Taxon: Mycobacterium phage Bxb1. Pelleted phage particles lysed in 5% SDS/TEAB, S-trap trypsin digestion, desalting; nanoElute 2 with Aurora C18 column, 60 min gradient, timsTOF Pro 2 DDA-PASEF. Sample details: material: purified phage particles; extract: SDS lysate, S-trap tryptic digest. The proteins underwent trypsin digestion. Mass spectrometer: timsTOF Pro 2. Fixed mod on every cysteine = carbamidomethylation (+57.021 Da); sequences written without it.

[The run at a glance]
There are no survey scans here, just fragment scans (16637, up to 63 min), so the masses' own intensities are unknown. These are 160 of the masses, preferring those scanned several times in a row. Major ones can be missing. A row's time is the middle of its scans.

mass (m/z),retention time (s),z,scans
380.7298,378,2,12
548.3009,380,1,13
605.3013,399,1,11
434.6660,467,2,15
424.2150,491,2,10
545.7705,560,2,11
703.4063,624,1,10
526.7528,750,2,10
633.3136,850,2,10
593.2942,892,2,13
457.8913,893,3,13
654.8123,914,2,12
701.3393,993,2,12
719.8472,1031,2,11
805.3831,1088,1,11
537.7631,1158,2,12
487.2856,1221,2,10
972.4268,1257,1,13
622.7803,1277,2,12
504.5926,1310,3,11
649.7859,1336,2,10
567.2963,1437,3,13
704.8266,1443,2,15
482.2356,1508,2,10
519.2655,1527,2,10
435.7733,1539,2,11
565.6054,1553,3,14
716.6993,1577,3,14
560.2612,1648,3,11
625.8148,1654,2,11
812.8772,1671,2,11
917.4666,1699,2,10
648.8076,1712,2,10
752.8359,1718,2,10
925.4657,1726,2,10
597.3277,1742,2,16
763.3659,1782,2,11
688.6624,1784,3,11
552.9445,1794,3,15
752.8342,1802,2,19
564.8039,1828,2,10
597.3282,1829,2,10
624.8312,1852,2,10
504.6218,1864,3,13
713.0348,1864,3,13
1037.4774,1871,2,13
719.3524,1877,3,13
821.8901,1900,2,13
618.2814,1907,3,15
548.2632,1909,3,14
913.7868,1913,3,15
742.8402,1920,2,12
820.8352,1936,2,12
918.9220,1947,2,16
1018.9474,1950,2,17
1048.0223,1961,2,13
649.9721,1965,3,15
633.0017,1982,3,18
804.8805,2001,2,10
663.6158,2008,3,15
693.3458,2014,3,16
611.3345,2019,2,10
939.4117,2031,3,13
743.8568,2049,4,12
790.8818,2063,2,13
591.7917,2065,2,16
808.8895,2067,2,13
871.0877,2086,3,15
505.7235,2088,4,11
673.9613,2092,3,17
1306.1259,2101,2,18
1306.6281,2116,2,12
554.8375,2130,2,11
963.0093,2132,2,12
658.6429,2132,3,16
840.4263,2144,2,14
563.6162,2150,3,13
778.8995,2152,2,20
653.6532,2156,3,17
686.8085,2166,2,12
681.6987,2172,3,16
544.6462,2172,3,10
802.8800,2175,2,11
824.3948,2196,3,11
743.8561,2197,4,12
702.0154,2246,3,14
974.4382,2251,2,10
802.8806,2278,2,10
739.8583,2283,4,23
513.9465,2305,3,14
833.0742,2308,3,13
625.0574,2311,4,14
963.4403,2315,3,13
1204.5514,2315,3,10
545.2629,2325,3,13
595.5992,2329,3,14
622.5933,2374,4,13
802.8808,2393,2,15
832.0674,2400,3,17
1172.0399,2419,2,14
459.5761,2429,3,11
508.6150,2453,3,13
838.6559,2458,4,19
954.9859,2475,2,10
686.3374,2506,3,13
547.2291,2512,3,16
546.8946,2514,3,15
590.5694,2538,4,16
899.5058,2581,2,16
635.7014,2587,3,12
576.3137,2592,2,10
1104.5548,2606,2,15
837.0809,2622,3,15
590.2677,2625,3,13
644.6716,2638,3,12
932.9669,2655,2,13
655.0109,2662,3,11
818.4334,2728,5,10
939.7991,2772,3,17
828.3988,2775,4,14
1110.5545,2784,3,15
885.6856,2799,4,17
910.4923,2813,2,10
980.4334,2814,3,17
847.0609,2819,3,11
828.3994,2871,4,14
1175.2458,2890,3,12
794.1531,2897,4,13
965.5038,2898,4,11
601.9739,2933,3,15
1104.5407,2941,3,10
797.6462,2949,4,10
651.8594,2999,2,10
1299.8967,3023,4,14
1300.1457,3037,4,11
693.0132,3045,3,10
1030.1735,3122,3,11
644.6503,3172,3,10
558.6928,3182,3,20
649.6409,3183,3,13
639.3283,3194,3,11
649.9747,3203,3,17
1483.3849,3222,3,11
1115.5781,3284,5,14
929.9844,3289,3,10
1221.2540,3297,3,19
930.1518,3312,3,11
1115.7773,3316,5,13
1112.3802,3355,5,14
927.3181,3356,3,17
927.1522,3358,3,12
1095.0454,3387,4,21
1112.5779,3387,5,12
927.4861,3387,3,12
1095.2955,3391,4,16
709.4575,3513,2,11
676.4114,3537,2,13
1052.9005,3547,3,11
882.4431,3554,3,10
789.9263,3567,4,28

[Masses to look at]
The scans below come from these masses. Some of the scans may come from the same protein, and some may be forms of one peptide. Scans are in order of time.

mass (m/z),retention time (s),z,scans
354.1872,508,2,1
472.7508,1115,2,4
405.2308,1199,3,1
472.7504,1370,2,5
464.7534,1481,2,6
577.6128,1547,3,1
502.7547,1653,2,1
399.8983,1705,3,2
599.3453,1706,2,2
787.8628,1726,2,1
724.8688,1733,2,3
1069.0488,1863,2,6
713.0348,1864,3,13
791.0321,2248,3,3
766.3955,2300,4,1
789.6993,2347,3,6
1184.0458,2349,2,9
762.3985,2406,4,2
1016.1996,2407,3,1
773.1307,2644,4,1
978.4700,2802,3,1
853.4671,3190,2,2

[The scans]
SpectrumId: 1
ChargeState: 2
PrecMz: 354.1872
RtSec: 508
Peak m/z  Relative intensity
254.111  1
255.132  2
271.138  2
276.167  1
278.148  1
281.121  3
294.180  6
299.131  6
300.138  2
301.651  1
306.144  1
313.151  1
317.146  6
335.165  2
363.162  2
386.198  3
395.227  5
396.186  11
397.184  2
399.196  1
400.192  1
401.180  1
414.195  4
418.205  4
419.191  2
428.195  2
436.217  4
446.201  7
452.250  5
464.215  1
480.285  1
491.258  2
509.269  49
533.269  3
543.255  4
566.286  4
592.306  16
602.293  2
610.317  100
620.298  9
Assignment: PTGGTFK - 99%
Source protein: Minor tail protein (23, Q9B098)
Fragment annotation:
276.17,y(2)-H2O
294.18,y(2)
306.14,internal GTF
313.15,b(4)
317.15,internal TGGT
363.16,internal GGTF
395.23,y(3)
396.19,b(5)-H2O
414.20,b(5)
452.25,y(4)
491.26,y(5)-H2O
509.27,y(5)
543.26,b(6)-H2O
592.31,y(6)-H2O
610.32,y(6)

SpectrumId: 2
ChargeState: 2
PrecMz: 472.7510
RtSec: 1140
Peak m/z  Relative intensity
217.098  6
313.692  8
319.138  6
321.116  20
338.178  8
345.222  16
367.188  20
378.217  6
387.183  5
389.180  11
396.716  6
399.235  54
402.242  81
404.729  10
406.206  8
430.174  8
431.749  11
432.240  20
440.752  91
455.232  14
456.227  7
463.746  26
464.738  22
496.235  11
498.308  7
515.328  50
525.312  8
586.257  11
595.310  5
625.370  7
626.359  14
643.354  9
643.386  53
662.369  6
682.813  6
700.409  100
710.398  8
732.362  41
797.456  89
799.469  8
Assignment: M(ox)PGQIGGLR - 99%
Source protein: Minor tail protein (23, Q9B098)
Fragment annotation:
217.10,a(2)
345.22,y(3)
399.24,y(8)++
402.24,y(4)
430.17,b(4)
440.75,precursor-CH4SO++
463.75,precursor-H2O++
498.31,y(5)-NH3
515.33,y(5)
626.36,y(6)-NH3
643.39,y(6)
700.41,y(7)
797.46,y(8)

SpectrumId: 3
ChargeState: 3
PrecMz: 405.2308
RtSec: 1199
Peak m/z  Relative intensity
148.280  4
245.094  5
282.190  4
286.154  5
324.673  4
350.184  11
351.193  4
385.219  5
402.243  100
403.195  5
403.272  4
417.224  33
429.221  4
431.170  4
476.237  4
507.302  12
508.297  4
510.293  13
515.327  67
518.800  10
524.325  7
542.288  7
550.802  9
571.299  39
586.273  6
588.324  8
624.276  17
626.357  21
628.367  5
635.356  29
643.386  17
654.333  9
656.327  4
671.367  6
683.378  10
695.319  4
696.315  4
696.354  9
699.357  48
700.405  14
Compared with scan 2, the neutral mass is about 269.18 Da heavier. Shared peaks include that scan's y(4), y(5), y(6) and y(7). Moved by the same mass: scan 2's b(4) to 699.36 (b(6) here).
Assignment: IRM(ox)PGQIGGLR - 98%
Source protein: Minor tail protein (23, Q9B098)
Fragment annotation:
245.09,internal M(ox)P
286.15,b(5)++
350.18,b(6)++
385.22,y(4)-NH3
402.24,y(4)
417.22,b(3)
507.30,b(5)-CH4SO
515.33,y(5)
518.80,y(10)-CH4SO++
542.29,y(10)-NH3++
550.80,y(10)++
571.30,b(5)
626.36,y(6)-NH3
635.36,b(6)-CH4SO
643.39,y(6)
671.37,a(6)
683.38,y(7)-NH3
699.36,b(6)
700.41,y(7)

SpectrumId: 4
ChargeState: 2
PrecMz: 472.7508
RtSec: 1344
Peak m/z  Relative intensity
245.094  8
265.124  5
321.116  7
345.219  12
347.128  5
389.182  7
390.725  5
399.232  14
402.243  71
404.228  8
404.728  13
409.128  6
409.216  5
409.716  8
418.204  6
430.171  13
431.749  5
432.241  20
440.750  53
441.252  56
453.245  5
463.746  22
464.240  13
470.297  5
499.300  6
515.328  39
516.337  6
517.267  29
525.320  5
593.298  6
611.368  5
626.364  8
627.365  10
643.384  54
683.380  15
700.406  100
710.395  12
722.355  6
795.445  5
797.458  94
The same precursor as scan 2, but 3 min later. Recurring here: that scan's b(4), y(3), y(4), y(5), y(6), y(7), y(8) and y(8)++.
Assignment: M(ox)PGQIGGLR - 99%
Source protein: Minor tail protein (23, Q9B098)
Fragment annotation:
245.09,b(2)
345.22,y(3)
399.23,y(8)++
402.24,y(4)
430.17,b(4)
440.75,precursor-CH4SO++
441.25,precursor-CH4SO++ iso1
453.25,internal PGQIG
463.75,precursor-H2O++
464.24,precursor-NH3++
515.33,y(5)
593.30,b(7)-CH4SO
626.36,y(6)-NH3
643.38,y(6)
683.38,y(7)-NH3
700.41,y(7)
797.46,y(8)

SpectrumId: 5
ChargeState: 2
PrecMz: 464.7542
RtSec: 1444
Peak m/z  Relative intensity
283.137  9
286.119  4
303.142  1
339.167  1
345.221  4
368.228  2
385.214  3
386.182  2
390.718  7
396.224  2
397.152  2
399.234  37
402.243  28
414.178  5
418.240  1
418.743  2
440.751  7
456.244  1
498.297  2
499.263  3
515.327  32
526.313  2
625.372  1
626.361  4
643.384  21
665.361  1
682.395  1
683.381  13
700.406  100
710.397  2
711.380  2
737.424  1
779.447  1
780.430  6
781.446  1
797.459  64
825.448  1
Compared with scan 4, the neutral mass is about 15.99 Da lighter. Recurring here: scan 4's y(3), y(4), y(5), y(6), y(7), y(8) and y(8)++. Moved by the same mass: scan 4's b(4) to 414.18.
Assignment: MPGQIGGLR - 99%
Source protein: Minor tail protein (23, Q9B098)
Fragment annotation:
283.14,internal PGQ
286.12,b(3)
345.22,y(3)
385.21,y(4)-NH3
386.18,a(4)
390.72,y(8)-NH3++
396.22,internal PGQI
397.15,b(4)-NH3
399.23,y(8)++
402.24,y(4)
414.18,b(4)
456.24,precursor-NH3++
498.30,y(5)-NH3
515.33,y(5)
626.36,y(6)-NH3
643.38,y(6)
683.38,y(7)-NH3
700.41,y(7)
780.43,y(8)-NH3
797.46,y(8)

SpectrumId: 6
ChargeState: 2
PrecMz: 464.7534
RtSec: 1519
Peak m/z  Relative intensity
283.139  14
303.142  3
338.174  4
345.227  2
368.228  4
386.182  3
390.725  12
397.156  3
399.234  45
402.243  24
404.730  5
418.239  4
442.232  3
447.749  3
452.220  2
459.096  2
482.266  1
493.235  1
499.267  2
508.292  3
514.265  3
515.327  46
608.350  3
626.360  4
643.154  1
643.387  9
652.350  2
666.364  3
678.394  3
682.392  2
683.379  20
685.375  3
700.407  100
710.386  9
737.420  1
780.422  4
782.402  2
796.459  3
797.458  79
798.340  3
Same precursor as scan 5. Recurring here: scan 5's y(3), y(4), y(5), y(6), y(7), y(8) and y(8)++.
Assignment: MPGQIGGLR - 99%
Source protein: Minor tail protein (23, Q9B098)
Fragment annotation:
283.14,internal PGQ
345.23,y(3)
390.73,y(8)-NH3++
397.16,b(4)-NH3
399.23,y(8)++
402.24,y(4)
515.33,y(5)
626.36,y(6)-NH3
643.39,y(6)
683.38,y(7)-NH3
700.41,y(7)
780.42,y(8)-NH3
797.46,y(8)

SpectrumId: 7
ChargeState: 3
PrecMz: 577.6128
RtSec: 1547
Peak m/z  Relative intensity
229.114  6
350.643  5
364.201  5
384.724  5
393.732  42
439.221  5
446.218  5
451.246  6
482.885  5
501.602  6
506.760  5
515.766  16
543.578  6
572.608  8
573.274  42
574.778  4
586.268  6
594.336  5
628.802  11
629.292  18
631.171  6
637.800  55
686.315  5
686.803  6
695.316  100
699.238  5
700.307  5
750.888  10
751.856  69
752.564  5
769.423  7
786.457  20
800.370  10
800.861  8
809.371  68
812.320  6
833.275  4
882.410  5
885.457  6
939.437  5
Assignment: LDLDEDEDPSLGTRR - 99%
Source protein: Minor tail protein (23, Q9B098)
Fragment annotation:
384.72,y(7)-H2O++
393.73,y(7)++
439.22,b(4)-H2O
451.25,y(8)++
506.76,y(9)-H2O++
515.77,y(9)++
573.27,y(10)++
586.27,b(5)
628.80,y(11)-H2O++
629.29,y(11)-NH3++
637.80,y(11)++
686.32,y(12)-H2O++
686.80,y(12)-NH3++
695.32,y(12)++
751.86,y(13)++
769.42,y(7)-NH3
786.46,y(7)
800.37,y(14)-H2O++
800.86,y(14)-NH3++
809.37,y(14)++
812.32,b(7)-H2O

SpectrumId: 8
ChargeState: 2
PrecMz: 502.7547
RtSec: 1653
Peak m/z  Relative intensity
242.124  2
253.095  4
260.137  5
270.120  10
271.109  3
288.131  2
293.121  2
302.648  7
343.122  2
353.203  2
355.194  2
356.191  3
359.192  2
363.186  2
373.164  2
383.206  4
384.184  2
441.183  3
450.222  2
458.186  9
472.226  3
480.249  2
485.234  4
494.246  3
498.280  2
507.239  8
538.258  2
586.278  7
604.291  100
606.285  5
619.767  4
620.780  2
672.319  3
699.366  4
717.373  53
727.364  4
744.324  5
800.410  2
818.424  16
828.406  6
Assignment: WTLPGSSEK - 99%
Source protein: Minor tail protein (23, Q9B098)
Fragment annotation:
260.14,a(2)
270.12,b(2)-H2O
288.13,b(2)
302.65,y(6)++
355.19,internal LPGS
359.19,y(7)++
363.19,y(3)
383.21,b(3)-H2O
450.22,y(4)
458.19,internal PGSSE
494.25,precursor-NH3++
507.24,y(5)
586.28,y(6)-H2O
604.29,y(6)
699.37,y(7)-H2O
717.37,y(7)
800.41,y(8)-H2O
818.42,y(8)

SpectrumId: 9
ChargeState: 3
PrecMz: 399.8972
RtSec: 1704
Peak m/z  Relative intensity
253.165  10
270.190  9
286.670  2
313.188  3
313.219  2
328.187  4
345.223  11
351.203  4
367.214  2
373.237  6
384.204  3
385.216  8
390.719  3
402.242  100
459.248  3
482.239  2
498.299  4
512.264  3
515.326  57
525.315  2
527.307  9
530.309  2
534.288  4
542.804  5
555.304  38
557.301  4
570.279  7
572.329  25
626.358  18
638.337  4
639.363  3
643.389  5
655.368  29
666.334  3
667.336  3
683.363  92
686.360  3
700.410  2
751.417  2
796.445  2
Compared with scan 3, this peptide measures about 16.00 Da lighter. Shared peaks include that scan's y(4), y(5), y(6) and y(7). Moved by the same mass, divided by the ion's charge: scan 3's b(5) to 555.30, b(6) to 683.36, y(10)++ to 542.80.
Assignment: IRMPGQIGGLR - 90%
Source protein: Minor tail protein (23, Q9B098)
Fragment annotation:
253.17,b(2)-NH3
270.19,b(2)
345.22,y(3)
373.24,a(3)
384.20,b(3)-NH3
385.22,y(4)-NH3
390.72,y(8)-NH3++
402.24,y(4)
498.30,y(5)-NH3
515.33,y(5)
527.31,a(5)
534.29,y(10)-NH3++
542.80,y(10)++
555.30,b(5)
626.36,y(6)-NH3
643.39,y(6)
655.37,a(6)
666.33,b(6)-NH3
683.36,b(6)
700.41,y(7)
796.45,b(7)

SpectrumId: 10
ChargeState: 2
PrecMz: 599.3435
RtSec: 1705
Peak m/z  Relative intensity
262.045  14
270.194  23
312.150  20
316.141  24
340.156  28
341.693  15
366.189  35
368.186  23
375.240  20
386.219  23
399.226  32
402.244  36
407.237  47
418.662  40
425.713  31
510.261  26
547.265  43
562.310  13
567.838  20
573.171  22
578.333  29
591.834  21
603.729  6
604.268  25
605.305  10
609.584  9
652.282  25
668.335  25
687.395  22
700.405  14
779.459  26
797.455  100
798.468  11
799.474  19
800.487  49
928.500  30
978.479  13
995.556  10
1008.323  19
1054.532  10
Same neutral mass as scan 9, in a different charge state and at about the same time. Shared peaks include scan 9's b(2), y(4) and y(7).
Assignment: IRMPGQIGGLR - 90%
Source protein: Minor tail protein (23, Q9B098)
Fragment annotation:
270.19,b(2)
399.23,y(8)++
402.24,y(4)
510.26,internal PGQIGG
700.41,y(7)
797.46,y(8)
928.50,y(9)

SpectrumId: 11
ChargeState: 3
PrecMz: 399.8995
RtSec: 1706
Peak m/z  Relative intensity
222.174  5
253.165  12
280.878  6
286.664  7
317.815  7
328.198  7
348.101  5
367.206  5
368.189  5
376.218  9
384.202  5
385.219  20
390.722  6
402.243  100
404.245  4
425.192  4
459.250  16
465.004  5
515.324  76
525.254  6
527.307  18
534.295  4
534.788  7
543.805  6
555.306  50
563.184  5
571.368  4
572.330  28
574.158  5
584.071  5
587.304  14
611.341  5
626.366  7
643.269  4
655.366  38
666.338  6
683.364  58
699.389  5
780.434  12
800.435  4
The same precursor as scan 9 and at about the same time. Recurring here: that scan's b(5), b(6), y(4) and y(5).
Assignment: IRMPGQIGGLR - 90%
Source protein: Minor tail protein (23, Q9B098)
Fragment annotation:
253.17,b(2)-NH3
328.20,y(3)-NH3
384.20,b(3)-NH3
385.22,y(4)-NH3
390.72,y(8)-NH3++
402.24,y(4)
515.32,y(5)
534.30,y(10)-NH3++
555.31,b(5)
626.37,y(6)-NH3
655.37,a(6)
666.34,b(6)-NH3
683.36,b(6)
780.43,y(8)-NH3

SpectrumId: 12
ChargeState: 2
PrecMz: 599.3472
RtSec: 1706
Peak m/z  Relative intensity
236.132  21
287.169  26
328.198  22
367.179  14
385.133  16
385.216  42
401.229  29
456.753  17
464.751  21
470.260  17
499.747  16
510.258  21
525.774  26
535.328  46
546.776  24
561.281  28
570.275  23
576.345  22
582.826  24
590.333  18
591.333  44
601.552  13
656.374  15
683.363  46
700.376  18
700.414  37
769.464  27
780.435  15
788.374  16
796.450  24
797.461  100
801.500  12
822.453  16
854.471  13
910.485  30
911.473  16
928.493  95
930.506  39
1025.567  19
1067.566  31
The same precursor as scan 10 and at about the same time. Shared peaks include scan 10's y(7), y(8) and y(9).
Assignment: IRMPGQIGGLR - 99%
Source protein: Minor tail protein (23, Q9B098)
Fragment annotation:
328.20,y(3)-NH3
385.22,y(4)-NH3
401.23,b(3)
464.75,y(9)++
590.33,precursor-H2O++
683.36,b(6)
700.41,y(7)
780.44,y(8)-NH3
796.45,b(7)
797.46,y(8)
910.49,b(9)
911.47,y(9)-NH3
928.49,y(9)
1067.57,y(10)-NH3

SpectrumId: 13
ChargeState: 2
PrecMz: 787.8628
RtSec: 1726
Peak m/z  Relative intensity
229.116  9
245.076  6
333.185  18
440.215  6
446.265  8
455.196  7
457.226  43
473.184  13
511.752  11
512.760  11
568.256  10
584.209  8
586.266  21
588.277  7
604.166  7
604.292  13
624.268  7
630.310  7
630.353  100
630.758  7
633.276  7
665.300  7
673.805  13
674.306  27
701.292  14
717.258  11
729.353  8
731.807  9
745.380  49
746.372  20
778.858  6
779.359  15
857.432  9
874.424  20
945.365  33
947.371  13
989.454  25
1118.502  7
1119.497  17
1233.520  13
Compared with scan 7, this peptide measures about 156.11 Da lighter. Shared peaks include that scan's b(5). Shifted by that mass, divided by the ion's charge: scan 7's y(7) to 630.35 (y(6) here), y(13)++ to 673.81 (y(12)++ here).
Assignment: LDLDEDEDPSLGTR - 99%
Source protein: Minor tail protein (23, Q9B098)
Fragment annotation:
229.12,b(2)
245.08,internal DE
333.19,y(3)
446.27,y(4)
457.23,b(4)
473.18,internal DLDE
568.26,b(5)-H2O
586.27,b(5)
630.35,y(6)
665.30,y(12)-NH3++
673.81,y(12)++
701.29,b(6)
745.38,y(7)
778.86,precursor-H2O++
779.36,precursor-NH3++
874.42,y(8)
945.37,b(8)
989.45,y(9)
1118.50,y(10)
1233.52,y(11)

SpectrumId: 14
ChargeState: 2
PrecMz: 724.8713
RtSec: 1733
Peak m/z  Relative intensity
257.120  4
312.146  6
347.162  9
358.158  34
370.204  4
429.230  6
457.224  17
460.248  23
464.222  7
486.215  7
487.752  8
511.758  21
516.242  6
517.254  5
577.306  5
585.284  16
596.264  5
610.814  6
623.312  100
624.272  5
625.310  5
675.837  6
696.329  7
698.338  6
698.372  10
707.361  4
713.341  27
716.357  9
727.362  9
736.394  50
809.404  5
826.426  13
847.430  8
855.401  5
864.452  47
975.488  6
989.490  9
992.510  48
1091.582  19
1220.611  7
Assignment: VEEVQQIYIDGR - 99%
Source protein: Minor tail protein (23, Q9B098)
Fragment annotation:
347.16,y(3)
358.16,b(3)
370.20,internal QQI
429.23,a(4)
457.22,b(4)
460.25,y(4)
486.22,internal EEVQ
487.75,y(8)-H2O++
585.28,b(5)
610.81,y(10)++
623.31,y(5)
713.34,b(6)
716.36,precursor-NH3++
736.39,y(6)
809.40,b(7)-NH3
826.43,b(7)
847.43,y(7)-NH3
864.45,y(7)
975.49,y(8)-NH3
989.49,b(8)
992.51,y(8)
1091.58,y(9)
1220.61,y(10)

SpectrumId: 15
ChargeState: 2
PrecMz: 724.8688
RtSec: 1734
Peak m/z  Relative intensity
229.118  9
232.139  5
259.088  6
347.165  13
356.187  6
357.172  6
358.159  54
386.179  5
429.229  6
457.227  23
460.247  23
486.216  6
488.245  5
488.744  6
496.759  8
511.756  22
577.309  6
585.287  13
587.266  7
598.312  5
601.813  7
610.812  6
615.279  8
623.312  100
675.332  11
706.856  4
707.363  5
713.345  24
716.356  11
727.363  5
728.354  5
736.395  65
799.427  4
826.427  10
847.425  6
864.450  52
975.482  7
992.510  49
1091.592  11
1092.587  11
The same precursor as scan 14 and at about the same time. Recurring here: that scan's b(7), y(3), y(4), y(5), y(6), y(7), y(8) and y(10)++.
Assignment: VEEVQQIYIDGR - 99%
Source protein: Minor tail protein (23, Q9B098)
Fragment annotation:
229.12,b(2)
232.14,y(2)
259.09,internal EE
347.17,y(3)
357.17,internal EVQ
358.16,b(3)
429.23,a(4)
457.23,b(4)
460.25,y(4)
486.22,internal EEVQ
488.25,y(8)-NH3++
488.74,y(8)-NH3++ iso1
496.76,y(8)++
585.29,b(5)
601.81,y(10)-H2O++
610.81,y(10)++
623.31,y(5)
675.33,y(11)++
713.35,b(6)
716.36,precursor-NH3++
736.40,y(6)
826.43,b(7)
847.43,y(7)-NH3
864.45,y(7)
975.48,y(8)-NH3
992.51,y(8)

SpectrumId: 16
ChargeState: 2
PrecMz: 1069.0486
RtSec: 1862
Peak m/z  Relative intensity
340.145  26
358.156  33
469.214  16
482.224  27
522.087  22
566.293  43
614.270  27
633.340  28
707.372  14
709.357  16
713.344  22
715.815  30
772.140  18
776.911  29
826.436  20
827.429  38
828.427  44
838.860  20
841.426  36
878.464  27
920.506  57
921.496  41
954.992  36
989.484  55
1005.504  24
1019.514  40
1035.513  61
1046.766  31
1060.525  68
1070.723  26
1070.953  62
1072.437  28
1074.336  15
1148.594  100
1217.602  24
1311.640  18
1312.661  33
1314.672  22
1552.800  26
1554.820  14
Compared with scan 14, the neutral mass is about 688.35 Da heavier. Shared peaks include scan 14's b(3), b(6), b(7) and b(8). Shifted by that mass, divided by the ion's charge: scan 14's y(3) to 1035.51 (y(10) here), y(4) to 1148.59 (y(11) here), y(7) to 1552.80 (y(14) here), y(10)++ to 954.99 (y(17)++ here).
Assignment: VEEVQQIYIDGRPTGGTFK - 99%
Source protein: Minor tail protein (23, Q9B098)
Fragment annotation:
340.15,b(3)-H2O
358.16,b(3)
566.29,y(11)-NH3++
707.37,y(7)
713.34,b(6)
776.91,y(14)++
826.44,b(7)
920.51,y(9)
954.99,y(17)++
989.48,b(8)
1019.51,y(18)++
1035.51,y(10)
1060.53,precursor-NH3++
1148.59,y(11)
1217.60,b(10)
1552.80,y(14)

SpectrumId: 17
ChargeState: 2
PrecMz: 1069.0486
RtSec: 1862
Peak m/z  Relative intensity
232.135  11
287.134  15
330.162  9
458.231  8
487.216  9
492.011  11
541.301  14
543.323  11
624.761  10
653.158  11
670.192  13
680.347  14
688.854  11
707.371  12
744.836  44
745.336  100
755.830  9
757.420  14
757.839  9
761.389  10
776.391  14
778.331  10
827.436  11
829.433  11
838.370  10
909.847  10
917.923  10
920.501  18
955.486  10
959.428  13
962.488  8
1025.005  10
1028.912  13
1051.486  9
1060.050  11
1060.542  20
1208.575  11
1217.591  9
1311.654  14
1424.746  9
The same precursor as scan 16 and at about the same time. Recurring here: that scan's b(10), y(7) and y(9).
Assignment: VEEVQQIYIDGRPTGGTFK - 60%; something else - 40%
Source protein: Minor tail protein (23, Q9B098), if the peptide is right
Fragment annotation:
330.16,a(3)
707.37,y(7)
920.50,y(9)
1060.05,precursor-H2O++
1060.54,precursor-NH3++
1217.59,b(10)
1311.65,y(12)
1424.75,y(13)

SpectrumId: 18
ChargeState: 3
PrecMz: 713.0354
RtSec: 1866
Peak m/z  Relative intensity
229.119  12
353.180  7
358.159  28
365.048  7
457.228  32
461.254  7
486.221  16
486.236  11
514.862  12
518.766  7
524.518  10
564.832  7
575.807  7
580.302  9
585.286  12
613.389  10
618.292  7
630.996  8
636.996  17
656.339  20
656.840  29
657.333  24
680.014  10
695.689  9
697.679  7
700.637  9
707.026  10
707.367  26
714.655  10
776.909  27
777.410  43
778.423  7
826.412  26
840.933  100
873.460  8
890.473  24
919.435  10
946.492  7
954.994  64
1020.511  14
Same neutral mass as scan 16, in a different charge state and at about the same time. The peaks in common include that scan's b(3), y(7), y(14)++ and y(17)++.
Assignment: VEEVQQIYIDGRPTGGTFK - 90%
Source protein: Minor tail protein (23, Q9B098)
Fragment annotation:
229.12,b(2)
358.16,b(3)
457.23,b(4)
486.22,internal EEVQ
585.29,b(5)
637.00,y(17)+++
656.34,y(12)++
656.84,y(12)++ iso1
680.01,y(18)+++
707.03,precursor-H2O+++
707.37,y(7)
776.91,y(14)++
777.41,y(14)++ iso1
840.93,y(15)++
890.47,y(16)++
946.49,y(17)-NH3++
954.99,y(17)++

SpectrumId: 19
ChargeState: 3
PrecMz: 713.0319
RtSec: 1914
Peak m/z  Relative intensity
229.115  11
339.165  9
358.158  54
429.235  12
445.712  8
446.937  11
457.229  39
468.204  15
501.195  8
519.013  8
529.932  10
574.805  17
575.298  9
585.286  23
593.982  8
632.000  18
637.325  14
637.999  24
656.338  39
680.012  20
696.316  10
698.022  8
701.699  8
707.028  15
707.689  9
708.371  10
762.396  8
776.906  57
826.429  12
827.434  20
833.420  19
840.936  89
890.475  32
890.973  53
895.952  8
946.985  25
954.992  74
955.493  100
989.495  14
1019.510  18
The same neutral mass as scan 16, in a different charge state. Shared peaks include scan 16's b(3), b(7), b(8), y(14)++, y(17)++ and y(18)++.
Assignment: VEEVQQIYIDGRPTGGTFK - 90%
Source protein: Minor tail protein (23, Q9B098)
Fragment annotation:
229.12,b(2)
358.16,b(3)
429.24,a(4)
457.23,b(4)
574.81,y(11)++
585.29,b(5)
593.98,y(16)+++
656.34,y(12)++
680.01,y(18)+++
696.32,b(6)-NH3
707.03,precursor-H2O+++
776.91,y(14)++
826.43,b(7)
840.94,y(15)++
890.48,y(16)++
890.97,y(16)++ iso1
954.99,y(17)++
955.49,y(17)++ iso1
989.50,b(8)
1019.51,y(18)++

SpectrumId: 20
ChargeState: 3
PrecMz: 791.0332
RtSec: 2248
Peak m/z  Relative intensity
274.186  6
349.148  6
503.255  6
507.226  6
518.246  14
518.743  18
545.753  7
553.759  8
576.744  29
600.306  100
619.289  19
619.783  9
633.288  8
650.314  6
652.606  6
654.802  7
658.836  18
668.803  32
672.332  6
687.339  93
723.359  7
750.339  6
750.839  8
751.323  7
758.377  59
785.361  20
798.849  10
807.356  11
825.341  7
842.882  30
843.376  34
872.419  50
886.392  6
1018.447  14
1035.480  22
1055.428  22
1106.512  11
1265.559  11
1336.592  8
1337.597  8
Assignment: IGYGDEW(kyn)TEPIAYNASPNDVR - 80%; something else - 20%
Source protein: Minor tail protein (23, Q9B098), if the peptide is right
Fragment annotation:
274.19,y(2)
349.15,internal AYN
503.26,y(4)
518.25,y(9)++
518.74,y(9)++ iso1
553.76,y(10)++
600.31,y(5)
650.31,y(12)-NH3++
658.84,y(12)++
687.34,y(6)
723.36,y(13)++
758.38,y(7)
785.36,precursor-NH3+++
825.34,b(7)
872.42,y(8)
1018.45,y(9)-NH3
1035.48,y(9)
1055.43,b(9)
1106.51,y(10)
1265.56,b(11)
1336.59,b(12)
1337.60,b(12) iso1

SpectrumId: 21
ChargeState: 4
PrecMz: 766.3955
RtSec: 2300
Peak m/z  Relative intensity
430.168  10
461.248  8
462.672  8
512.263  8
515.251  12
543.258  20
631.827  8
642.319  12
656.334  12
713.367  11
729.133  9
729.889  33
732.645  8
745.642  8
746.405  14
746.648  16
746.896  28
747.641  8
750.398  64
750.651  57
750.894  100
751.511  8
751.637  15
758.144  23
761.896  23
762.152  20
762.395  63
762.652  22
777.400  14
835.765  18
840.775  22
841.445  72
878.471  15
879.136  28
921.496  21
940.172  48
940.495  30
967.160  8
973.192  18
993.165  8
Assignment: M(ox)PGQIGGLRVEEVQQIYIDGRPTGGTFK - 55%; something else - 45%
Source protein: Minor tail protein (23, Q9B098), if the peptide is right
Fragment annotation:
430.17,b(4)
543.26,b(5)
642.32,b(12)++
656.33,y(12)++
750.40,precursor-CH4SO++++
750.65,precursor-CH4SO++++ iso1
761.90,precursor-H2O++++
762.15,precursor-NH3++++
840.78,y(23)+++
878.47,y(24)+++
940.17,y(26)+++

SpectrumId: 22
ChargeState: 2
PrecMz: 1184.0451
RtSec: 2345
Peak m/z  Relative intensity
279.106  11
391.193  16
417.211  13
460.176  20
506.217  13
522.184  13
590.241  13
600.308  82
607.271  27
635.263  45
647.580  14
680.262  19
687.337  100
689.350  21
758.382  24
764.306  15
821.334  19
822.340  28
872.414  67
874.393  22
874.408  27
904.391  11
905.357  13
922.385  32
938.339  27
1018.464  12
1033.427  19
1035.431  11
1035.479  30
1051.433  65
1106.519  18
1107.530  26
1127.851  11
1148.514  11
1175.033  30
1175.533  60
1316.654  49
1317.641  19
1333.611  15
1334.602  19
Assignment: IGYGDEWTEPIAYNASPNDVR - 99%
Source protein: Minor tail protein (23, Q9B098)
Fragment annotation:
391.19,b(4)
506.22,b(5)
600.31,y(5)
607.27,a(6)
635.26,b(6)
687.34,y(6)
758.38,y(7)
821.33,b(7)
872.41,y(8)
904.39,b(8)-H2O
922.39,b(8)
1018.46,y(9)-NH3
1033.43,b(9)-H2O
1035.48,y(9)
1051.43,b(9)
1106.52,y(10)
1175.03,precursor-H2O++
1175.53,precursor-NH3++
1316.65,y(12)

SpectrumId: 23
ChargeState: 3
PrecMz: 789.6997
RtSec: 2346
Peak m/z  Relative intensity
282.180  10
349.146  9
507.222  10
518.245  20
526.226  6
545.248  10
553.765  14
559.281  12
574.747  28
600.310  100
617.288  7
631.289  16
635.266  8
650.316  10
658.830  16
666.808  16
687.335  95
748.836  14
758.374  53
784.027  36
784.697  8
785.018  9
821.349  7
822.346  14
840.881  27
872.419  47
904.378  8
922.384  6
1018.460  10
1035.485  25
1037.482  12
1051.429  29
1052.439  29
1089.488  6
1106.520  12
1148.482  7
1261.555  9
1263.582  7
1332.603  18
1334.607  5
The same neutral mass as scan 22, in a different charge state and at about the same time. Recurring here: scan 22's b(8), b(9), y(5), y(6), y(7), y(8), y(9) and y(10).
Assignment: IGYGDEWTEPIAYNASPNDVR - 99%
Source protein: Minor tail protein (23, Q9B098)
Fragment annotation:
282.18,internal PIA
349.15,internal AYN
518.25,y(9)++
545.25,y(10)-NH3++
553.77,y(10)++
559.28,internal PIAYN
600.31,y(5)
635.27,b(6)
650.32,y(12)-NH3++
658.83,y(12)++
687.34,y(6)
758.37,y(7)
784.03,precursor-NH3+++
821.35,b(7)
872.42,y(8)
904.38,b(8)-H2O
922.38,b(8)
1018.46,y(9)-NH3
1035.49,y(9)
1051.43,b(9)
1052.44,b(9) iso1
1089.49,y(10)-NH3
1106.52,y(10)
1148.48,b(10)
1261.56,b(11)
1332.60,b(12)

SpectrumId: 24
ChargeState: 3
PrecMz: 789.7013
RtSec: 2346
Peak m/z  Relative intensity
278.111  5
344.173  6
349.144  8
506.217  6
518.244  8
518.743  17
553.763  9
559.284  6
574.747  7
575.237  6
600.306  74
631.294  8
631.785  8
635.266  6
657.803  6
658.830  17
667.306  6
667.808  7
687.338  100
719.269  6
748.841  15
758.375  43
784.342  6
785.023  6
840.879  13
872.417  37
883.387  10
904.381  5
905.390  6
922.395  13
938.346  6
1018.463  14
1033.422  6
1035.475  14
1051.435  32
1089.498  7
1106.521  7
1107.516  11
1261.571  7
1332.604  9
The same precursor as scan 23 and at about the same time. Shared peaks include that scan's y(6), y(7), y(8), y(9), y(9)++, y(10), y(10)++ and y(12)++.
Assignment: IGYGDEWTEPIAYNASPNDVR - 99%
Source protein: Minor tail protein (23, Q9B098)
Fragment annotation:
278.11,internal YN
344.17,y(6)++
506.22,b(5)
518.24,y(9)++
553.76,y(10)++
559.28,internal PIAYN
600.31,y(5)
635.27,b(6)
658.83,y(12)++
687.34,y(6)
758.38,y(7)
872.42,y(8)
904.38,b(8)-H2O
905.39,b(8)-H2O iso1
922.40,b(8)
1018.46,y(9)-NH3
1033.42,b(9)-H2O
1035.48,y(9)
1051.44,b(9)
1089.50,y(10)-NH3
1106.52,y(10)
1261.57,b(11)
1332.60,b(12)

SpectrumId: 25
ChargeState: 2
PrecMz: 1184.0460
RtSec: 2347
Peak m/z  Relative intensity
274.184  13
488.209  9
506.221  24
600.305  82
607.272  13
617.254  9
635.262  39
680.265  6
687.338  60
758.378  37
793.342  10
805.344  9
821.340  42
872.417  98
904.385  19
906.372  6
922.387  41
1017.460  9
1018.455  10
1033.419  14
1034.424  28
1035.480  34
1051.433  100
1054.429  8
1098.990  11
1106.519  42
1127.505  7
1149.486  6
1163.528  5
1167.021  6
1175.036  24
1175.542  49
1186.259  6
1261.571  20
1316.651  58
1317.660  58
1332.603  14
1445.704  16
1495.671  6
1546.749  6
Same neutral mass as scan 23, in a different charge state and at about the same time. Recurring here: scan 23's b(11), b(12), y(5), y(6), y(7), y(8), y(9) and y(10).
Assignment: IGYGDEWTEPIAYNASPNDVR - 99%
Source protein: Minor tail protein (23, Q9B098)
Fragment annotation:
274.18,y(2)
488.21,b(5)-H2O
506.22,b(5)
600.31,y(5)
607.27,a(6)
617.25,b(6)-H2O
635.26,b(6)
687.34,y(6)
758.38,y(7)
793.34,a(7)
821.34,b(7)
872.42,y(8)
904.39,b(8)-H2O
922.39,b(8)
1017.46,y(18)++
1018.46,y(9)-NH3
1033.42,b(9)-H2O
1035.48,y(9)
1051.43,b(9)
1098.99,y(19)++
1106.52,y(10)
1127.51,y(20)++
1175.04,precursor-H2O++
1175.54,precursor-NH3++
1261.57,b(11)
1316.65,y(12)
1317.66,y(12) iso1
1332.60,b(12)
1445.70,y(13)
1495.67,b(13)
1546.75,y(14)

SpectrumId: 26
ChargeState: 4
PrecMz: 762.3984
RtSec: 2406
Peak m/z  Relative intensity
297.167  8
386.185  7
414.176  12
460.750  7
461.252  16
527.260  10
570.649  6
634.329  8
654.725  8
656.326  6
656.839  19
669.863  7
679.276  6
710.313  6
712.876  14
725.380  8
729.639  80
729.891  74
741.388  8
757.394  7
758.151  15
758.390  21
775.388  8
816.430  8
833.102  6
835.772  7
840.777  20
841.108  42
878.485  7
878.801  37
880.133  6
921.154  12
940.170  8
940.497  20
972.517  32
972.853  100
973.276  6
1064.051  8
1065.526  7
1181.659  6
Assignment: MPGQIGGLRVEEVQQIYIDGRPTGGTFK - 90%
Source protein: Minor tail protein (23, Q9B098)
Fragment annotation:
386.19,a(4)
414.18,b(4)
460.75,y(9)++
527.26,b(5)
634.33,b(12)++
656.33,y(12)++
712.88,y(13)++
729.64,y(27)++++
729.89,y(27)++++ iso1
758.15,precursor-NH3++++
840.78,y(23)+++
841.11,y(23)+++ iso1
878.49,y(24)+++
921.15,y(25)+++
940.17,y(26)+++
940.50,y(26)+++ iso1
972.52,y(27)+++
972.85,y(27)+++ iso1
1064.05,b(19)++

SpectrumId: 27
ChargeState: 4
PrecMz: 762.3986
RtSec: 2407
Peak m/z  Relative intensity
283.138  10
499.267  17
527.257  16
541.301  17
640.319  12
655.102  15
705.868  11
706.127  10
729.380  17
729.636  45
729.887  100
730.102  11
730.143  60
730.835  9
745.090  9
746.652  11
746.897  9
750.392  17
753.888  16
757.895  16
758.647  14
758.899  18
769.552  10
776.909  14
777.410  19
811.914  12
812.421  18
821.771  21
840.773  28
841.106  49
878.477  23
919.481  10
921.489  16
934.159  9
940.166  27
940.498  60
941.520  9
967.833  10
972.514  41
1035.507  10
Same precursor as scan 26 and at about the same time. Shared peaks include scan 26's b(5), y(23)+++, y(24)+++, y(26)+++, y(27)+++ and y(27)++++.
Assignment: MPGQIGGLRVEEVQQIYIDGRPTGGTFK - 90%
Source protein: Minor tail protein (23, Q9B098)
Fragment annotation:
283.14,internal PGQ
499.27,a(5)
527.26,b(5)
729.64,y(27)++++
729.89,y(27)++++ iso1
730.14,y(27)++++ iso2
757.90,precursor-H2O++++
776.91,y(14)++
777.41,y(14)++ iso1
811.91,b(15)++
812.42,b(15)++ iso1
821.77,y(22)+++
840.77,y(23)+++
841.11,y(23)+++ iso1
878.48,y(24)+++
940.17,y(26)+++
940.50,y(26)+++ iso1
972.51,y(27)+++
1035.51,y(10)

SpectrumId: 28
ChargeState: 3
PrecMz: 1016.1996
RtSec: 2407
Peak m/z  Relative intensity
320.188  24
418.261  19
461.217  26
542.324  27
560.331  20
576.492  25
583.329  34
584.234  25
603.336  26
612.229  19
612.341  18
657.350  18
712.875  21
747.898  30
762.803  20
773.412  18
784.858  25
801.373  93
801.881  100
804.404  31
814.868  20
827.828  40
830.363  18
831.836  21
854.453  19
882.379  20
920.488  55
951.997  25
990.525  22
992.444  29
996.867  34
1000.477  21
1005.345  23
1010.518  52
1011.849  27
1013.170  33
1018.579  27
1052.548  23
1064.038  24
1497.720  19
Assignment: MPGQIGGLRVEEVQQIYIDGRPTGGTFK - 60%; something else - 40%
Source protein: Minor tail protein (23, Q9B098), if the peptide is right
Fragment annotation:
712.88,y(13)++
747.90,b(14)++
920.49,y(9)
1010.52,precursor-NH3+++
1064.04,b(19)++

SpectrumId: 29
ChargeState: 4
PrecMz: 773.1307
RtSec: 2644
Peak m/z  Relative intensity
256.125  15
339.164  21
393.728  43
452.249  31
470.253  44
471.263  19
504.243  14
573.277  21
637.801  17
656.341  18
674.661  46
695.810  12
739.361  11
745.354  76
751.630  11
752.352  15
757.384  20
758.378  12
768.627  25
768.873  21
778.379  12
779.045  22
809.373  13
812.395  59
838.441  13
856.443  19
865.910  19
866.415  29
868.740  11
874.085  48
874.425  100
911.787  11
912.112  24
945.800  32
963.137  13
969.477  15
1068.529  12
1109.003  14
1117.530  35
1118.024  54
Against scan 7, the neutral mass is about 1358.68 Da heavier. Shared peaks include that scan's y(7)++, y(10)++, y(11)++ and y(14)++.
Assignment: SPATLWTVPDYKLDLDEDEDPSLGTRR - 90%
Source protein: Minor tail protein (23, Q9B098)
Fragment annotation:
256.13,b(3)
339.16,b(4)-H2O
393.73,y(7)++
452.25,b(5)-H2O
470.25,b(5)
504.24,internal PDYK
573.28,y(10)++
637.80,y(11)++
656.34,b(6)
674.66,y(17)+++
745.35,y(19)+++
757.38,b(7)
768.63,precursor-H2O++++
768.87,precursor-NH3++++
778.38,y(20)+++
809.37,y(14)++
838.44,b(8)-H2O
856.44,b(8)
865.91,y(15)++
866.42,y(15)++ iso1
874.09,y(22)+++
874.43,y(22)+++ iso1
911.79,y(23)+++
1068.53,b(10)
1109.00,y(19)-NH3++
1117.53,y(19)++
1118.02,y(19)++ iso1

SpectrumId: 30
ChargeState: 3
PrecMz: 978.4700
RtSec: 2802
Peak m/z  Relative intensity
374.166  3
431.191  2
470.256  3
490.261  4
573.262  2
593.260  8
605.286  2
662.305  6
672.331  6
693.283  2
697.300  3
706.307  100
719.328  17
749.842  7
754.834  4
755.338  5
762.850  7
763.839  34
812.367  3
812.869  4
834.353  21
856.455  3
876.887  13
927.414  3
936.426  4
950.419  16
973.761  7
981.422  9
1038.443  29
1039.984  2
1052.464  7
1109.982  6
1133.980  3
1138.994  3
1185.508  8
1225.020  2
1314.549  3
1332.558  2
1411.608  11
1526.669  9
Assignment: SPATLWTVPDYKLDLDEDEDPSLGTR - 60%; something else - 40%
Source protein: Minor tail protein (23, Q9B098), if the peptide is right
Fragment annotation:
470.26,b(5)
856.46,b(8)

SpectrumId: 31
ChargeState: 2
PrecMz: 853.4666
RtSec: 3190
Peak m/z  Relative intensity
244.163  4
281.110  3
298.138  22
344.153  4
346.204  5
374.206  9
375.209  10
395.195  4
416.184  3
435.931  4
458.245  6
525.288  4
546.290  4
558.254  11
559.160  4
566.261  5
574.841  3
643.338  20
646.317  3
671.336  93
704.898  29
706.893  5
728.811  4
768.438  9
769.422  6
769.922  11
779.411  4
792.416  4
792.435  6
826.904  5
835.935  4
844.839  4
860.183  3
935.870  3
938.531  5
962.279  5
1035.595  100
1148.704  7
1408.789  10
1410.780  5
Assignment: PAEPYIPGLPWLGAPK - 99%
Source protein: Minor tail protein (23, Q9B098)
Fragment annotation:
244.16,y(2)
298.14,b(3)
374.21,internal PYI
395.20,b(4)
558.25,b(5)
574.84,y(11)++
643.34,a(6)
671.34,b(6)
704.90,y(13)++
768.44,y(7)
769.42,y(14)++
769.92,y(14)++ iso1
938.53,y(9)
1035.60,y(10)
1408.79,y(13)

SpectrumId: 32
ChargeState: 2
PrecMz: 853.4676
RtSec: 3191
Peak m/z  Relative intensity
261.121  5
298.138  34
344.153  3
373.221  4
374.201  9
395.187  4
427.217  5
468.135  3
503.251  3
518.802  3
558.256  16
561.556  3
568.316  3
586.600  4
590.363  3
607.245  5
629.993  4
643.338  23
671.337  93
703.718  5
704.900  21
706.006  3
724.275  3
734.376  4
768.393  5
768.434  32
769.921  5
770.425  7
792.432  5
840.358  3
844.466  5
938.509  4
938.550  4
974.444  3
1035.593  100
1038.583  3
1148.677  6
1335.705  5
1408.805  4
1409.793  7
The same precursor as scan 31 and at about the same time. The peaks in common include scan 31's b(4), b(5), b(6), y(7), y(9), y(10), y(13) and y(13)++.
Assignment: PAEPYIPGLPWLGAPK - 90%
Source protein: Minor tail protein (23, Q9B098)
Fragment annotation:
261.12,internal PY
298.14,b(3)
395.19,b(4)
503.25,internal EPYI
558.26,b(5)
643.34,a(6)
671.34,b(6)
704.90,y(13)++
768.39,b(7)
768.43,y(7)
844.47,precursor-H2O++
938.51,b(9)
938.55,y(9)
1035.59,y(10)
1148.68,y(11)
1408.81,y(13)

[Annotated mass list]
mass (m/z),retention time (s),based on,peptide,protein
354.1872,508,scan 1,PTGGTFK,Minor tail protein (Q9B098)
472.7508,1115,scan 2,M(ox)PGQIGGLR,Minor tail protein (Q9B098)
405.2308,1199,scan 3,IRM(ox)PGQIGGLR,Minor tail protein (Q9B098)
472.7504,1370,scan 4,M(ox)PGQIGGLR,Minor tail protein (Q9B098)
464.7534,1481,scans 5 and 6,MPGQIGGLR,Minor tail protein (Q9B098)
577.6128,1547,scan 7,LDLDEDEDPSLGTRR,Minor tail protein (Q9B098)
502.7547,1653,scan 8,WTLPGSSEK,Minor tail protein (Q9B098)
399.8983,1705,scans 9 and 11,IRMPGQIGGLR,Minor tail protein (Q9B098)
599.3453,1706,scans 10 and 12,IRMPGQIGGLR,Minor tail protein (Q9B098)
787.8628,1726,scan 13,LDLDEDEDPSLGTR,Minor tail protein (Q9B098)
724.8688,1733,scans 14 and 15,VEEVQQIYIDGR,Minor tail protein (Q9B098)
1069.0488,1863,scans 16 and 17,VEEVQQIYIDGRPTGGTFK,Minor tail protein (Q9B098)
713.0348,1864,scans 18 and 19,VEEVQQIYIDGRPTGGTFK,Minor tail protein (Q9B098)
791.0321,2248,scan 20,IGYGDEW(kyn)TEPIAYNASPNDVR (uncertain),"Minor tail protein (Q9B098), if the peptide is right"
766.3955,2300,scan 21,M(ox)PGQIGGLRVEEVQQIYIDGRPTGGTFK (uncertain),"Minor tail protein (Q9B098), if the peptide is right"
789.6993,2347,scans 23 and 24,IGYGDEWTEPIAYNASPNDVR,Minor tail protein (Q9B098)
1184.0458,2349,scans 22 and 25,IGYGDEWTEPIAYNASPNDVR,Minor tail protein (Q9B098)
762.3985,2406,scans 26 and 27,MPGQIGGLRVEEVQQIYIDGRPTGGTFK,Minor tail protein (Q9B098)
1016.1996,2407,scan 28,MPGQIGGLRVEEVQQIYIDGRPTGGTFK (uncertain),"Minor tail protein (Q9B098), if the peptide is right"
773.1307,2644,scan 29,SPATLWTVPDYKLDLDEDEDPSLGTRR,Minor tail protein (Q9B098)
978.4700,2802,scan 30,SPATLWTVPDYKLDLDEDEDPSLGTR (uncertain),"Minor tail protein (Q9B098), if the peptide is right"
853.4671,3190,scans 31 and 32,PAEPYIPGLPWLGAPK,Minor tail protein (Q9B098)

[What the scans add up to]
- Scans 1, 2, 3, 4, 5, 6, 7, 8, 9, 10, 11, 12, 13, 14, 15, 16, 18, 19, 22, 23, 24, 25, 26, 27, 29, 31 and 32: 12 peptides of Minor tail protein (23, Q9B098). These scans cover residues 205-307 of its 685 residues. Scans 17, 20, 21, 28 and 30 may belong here too.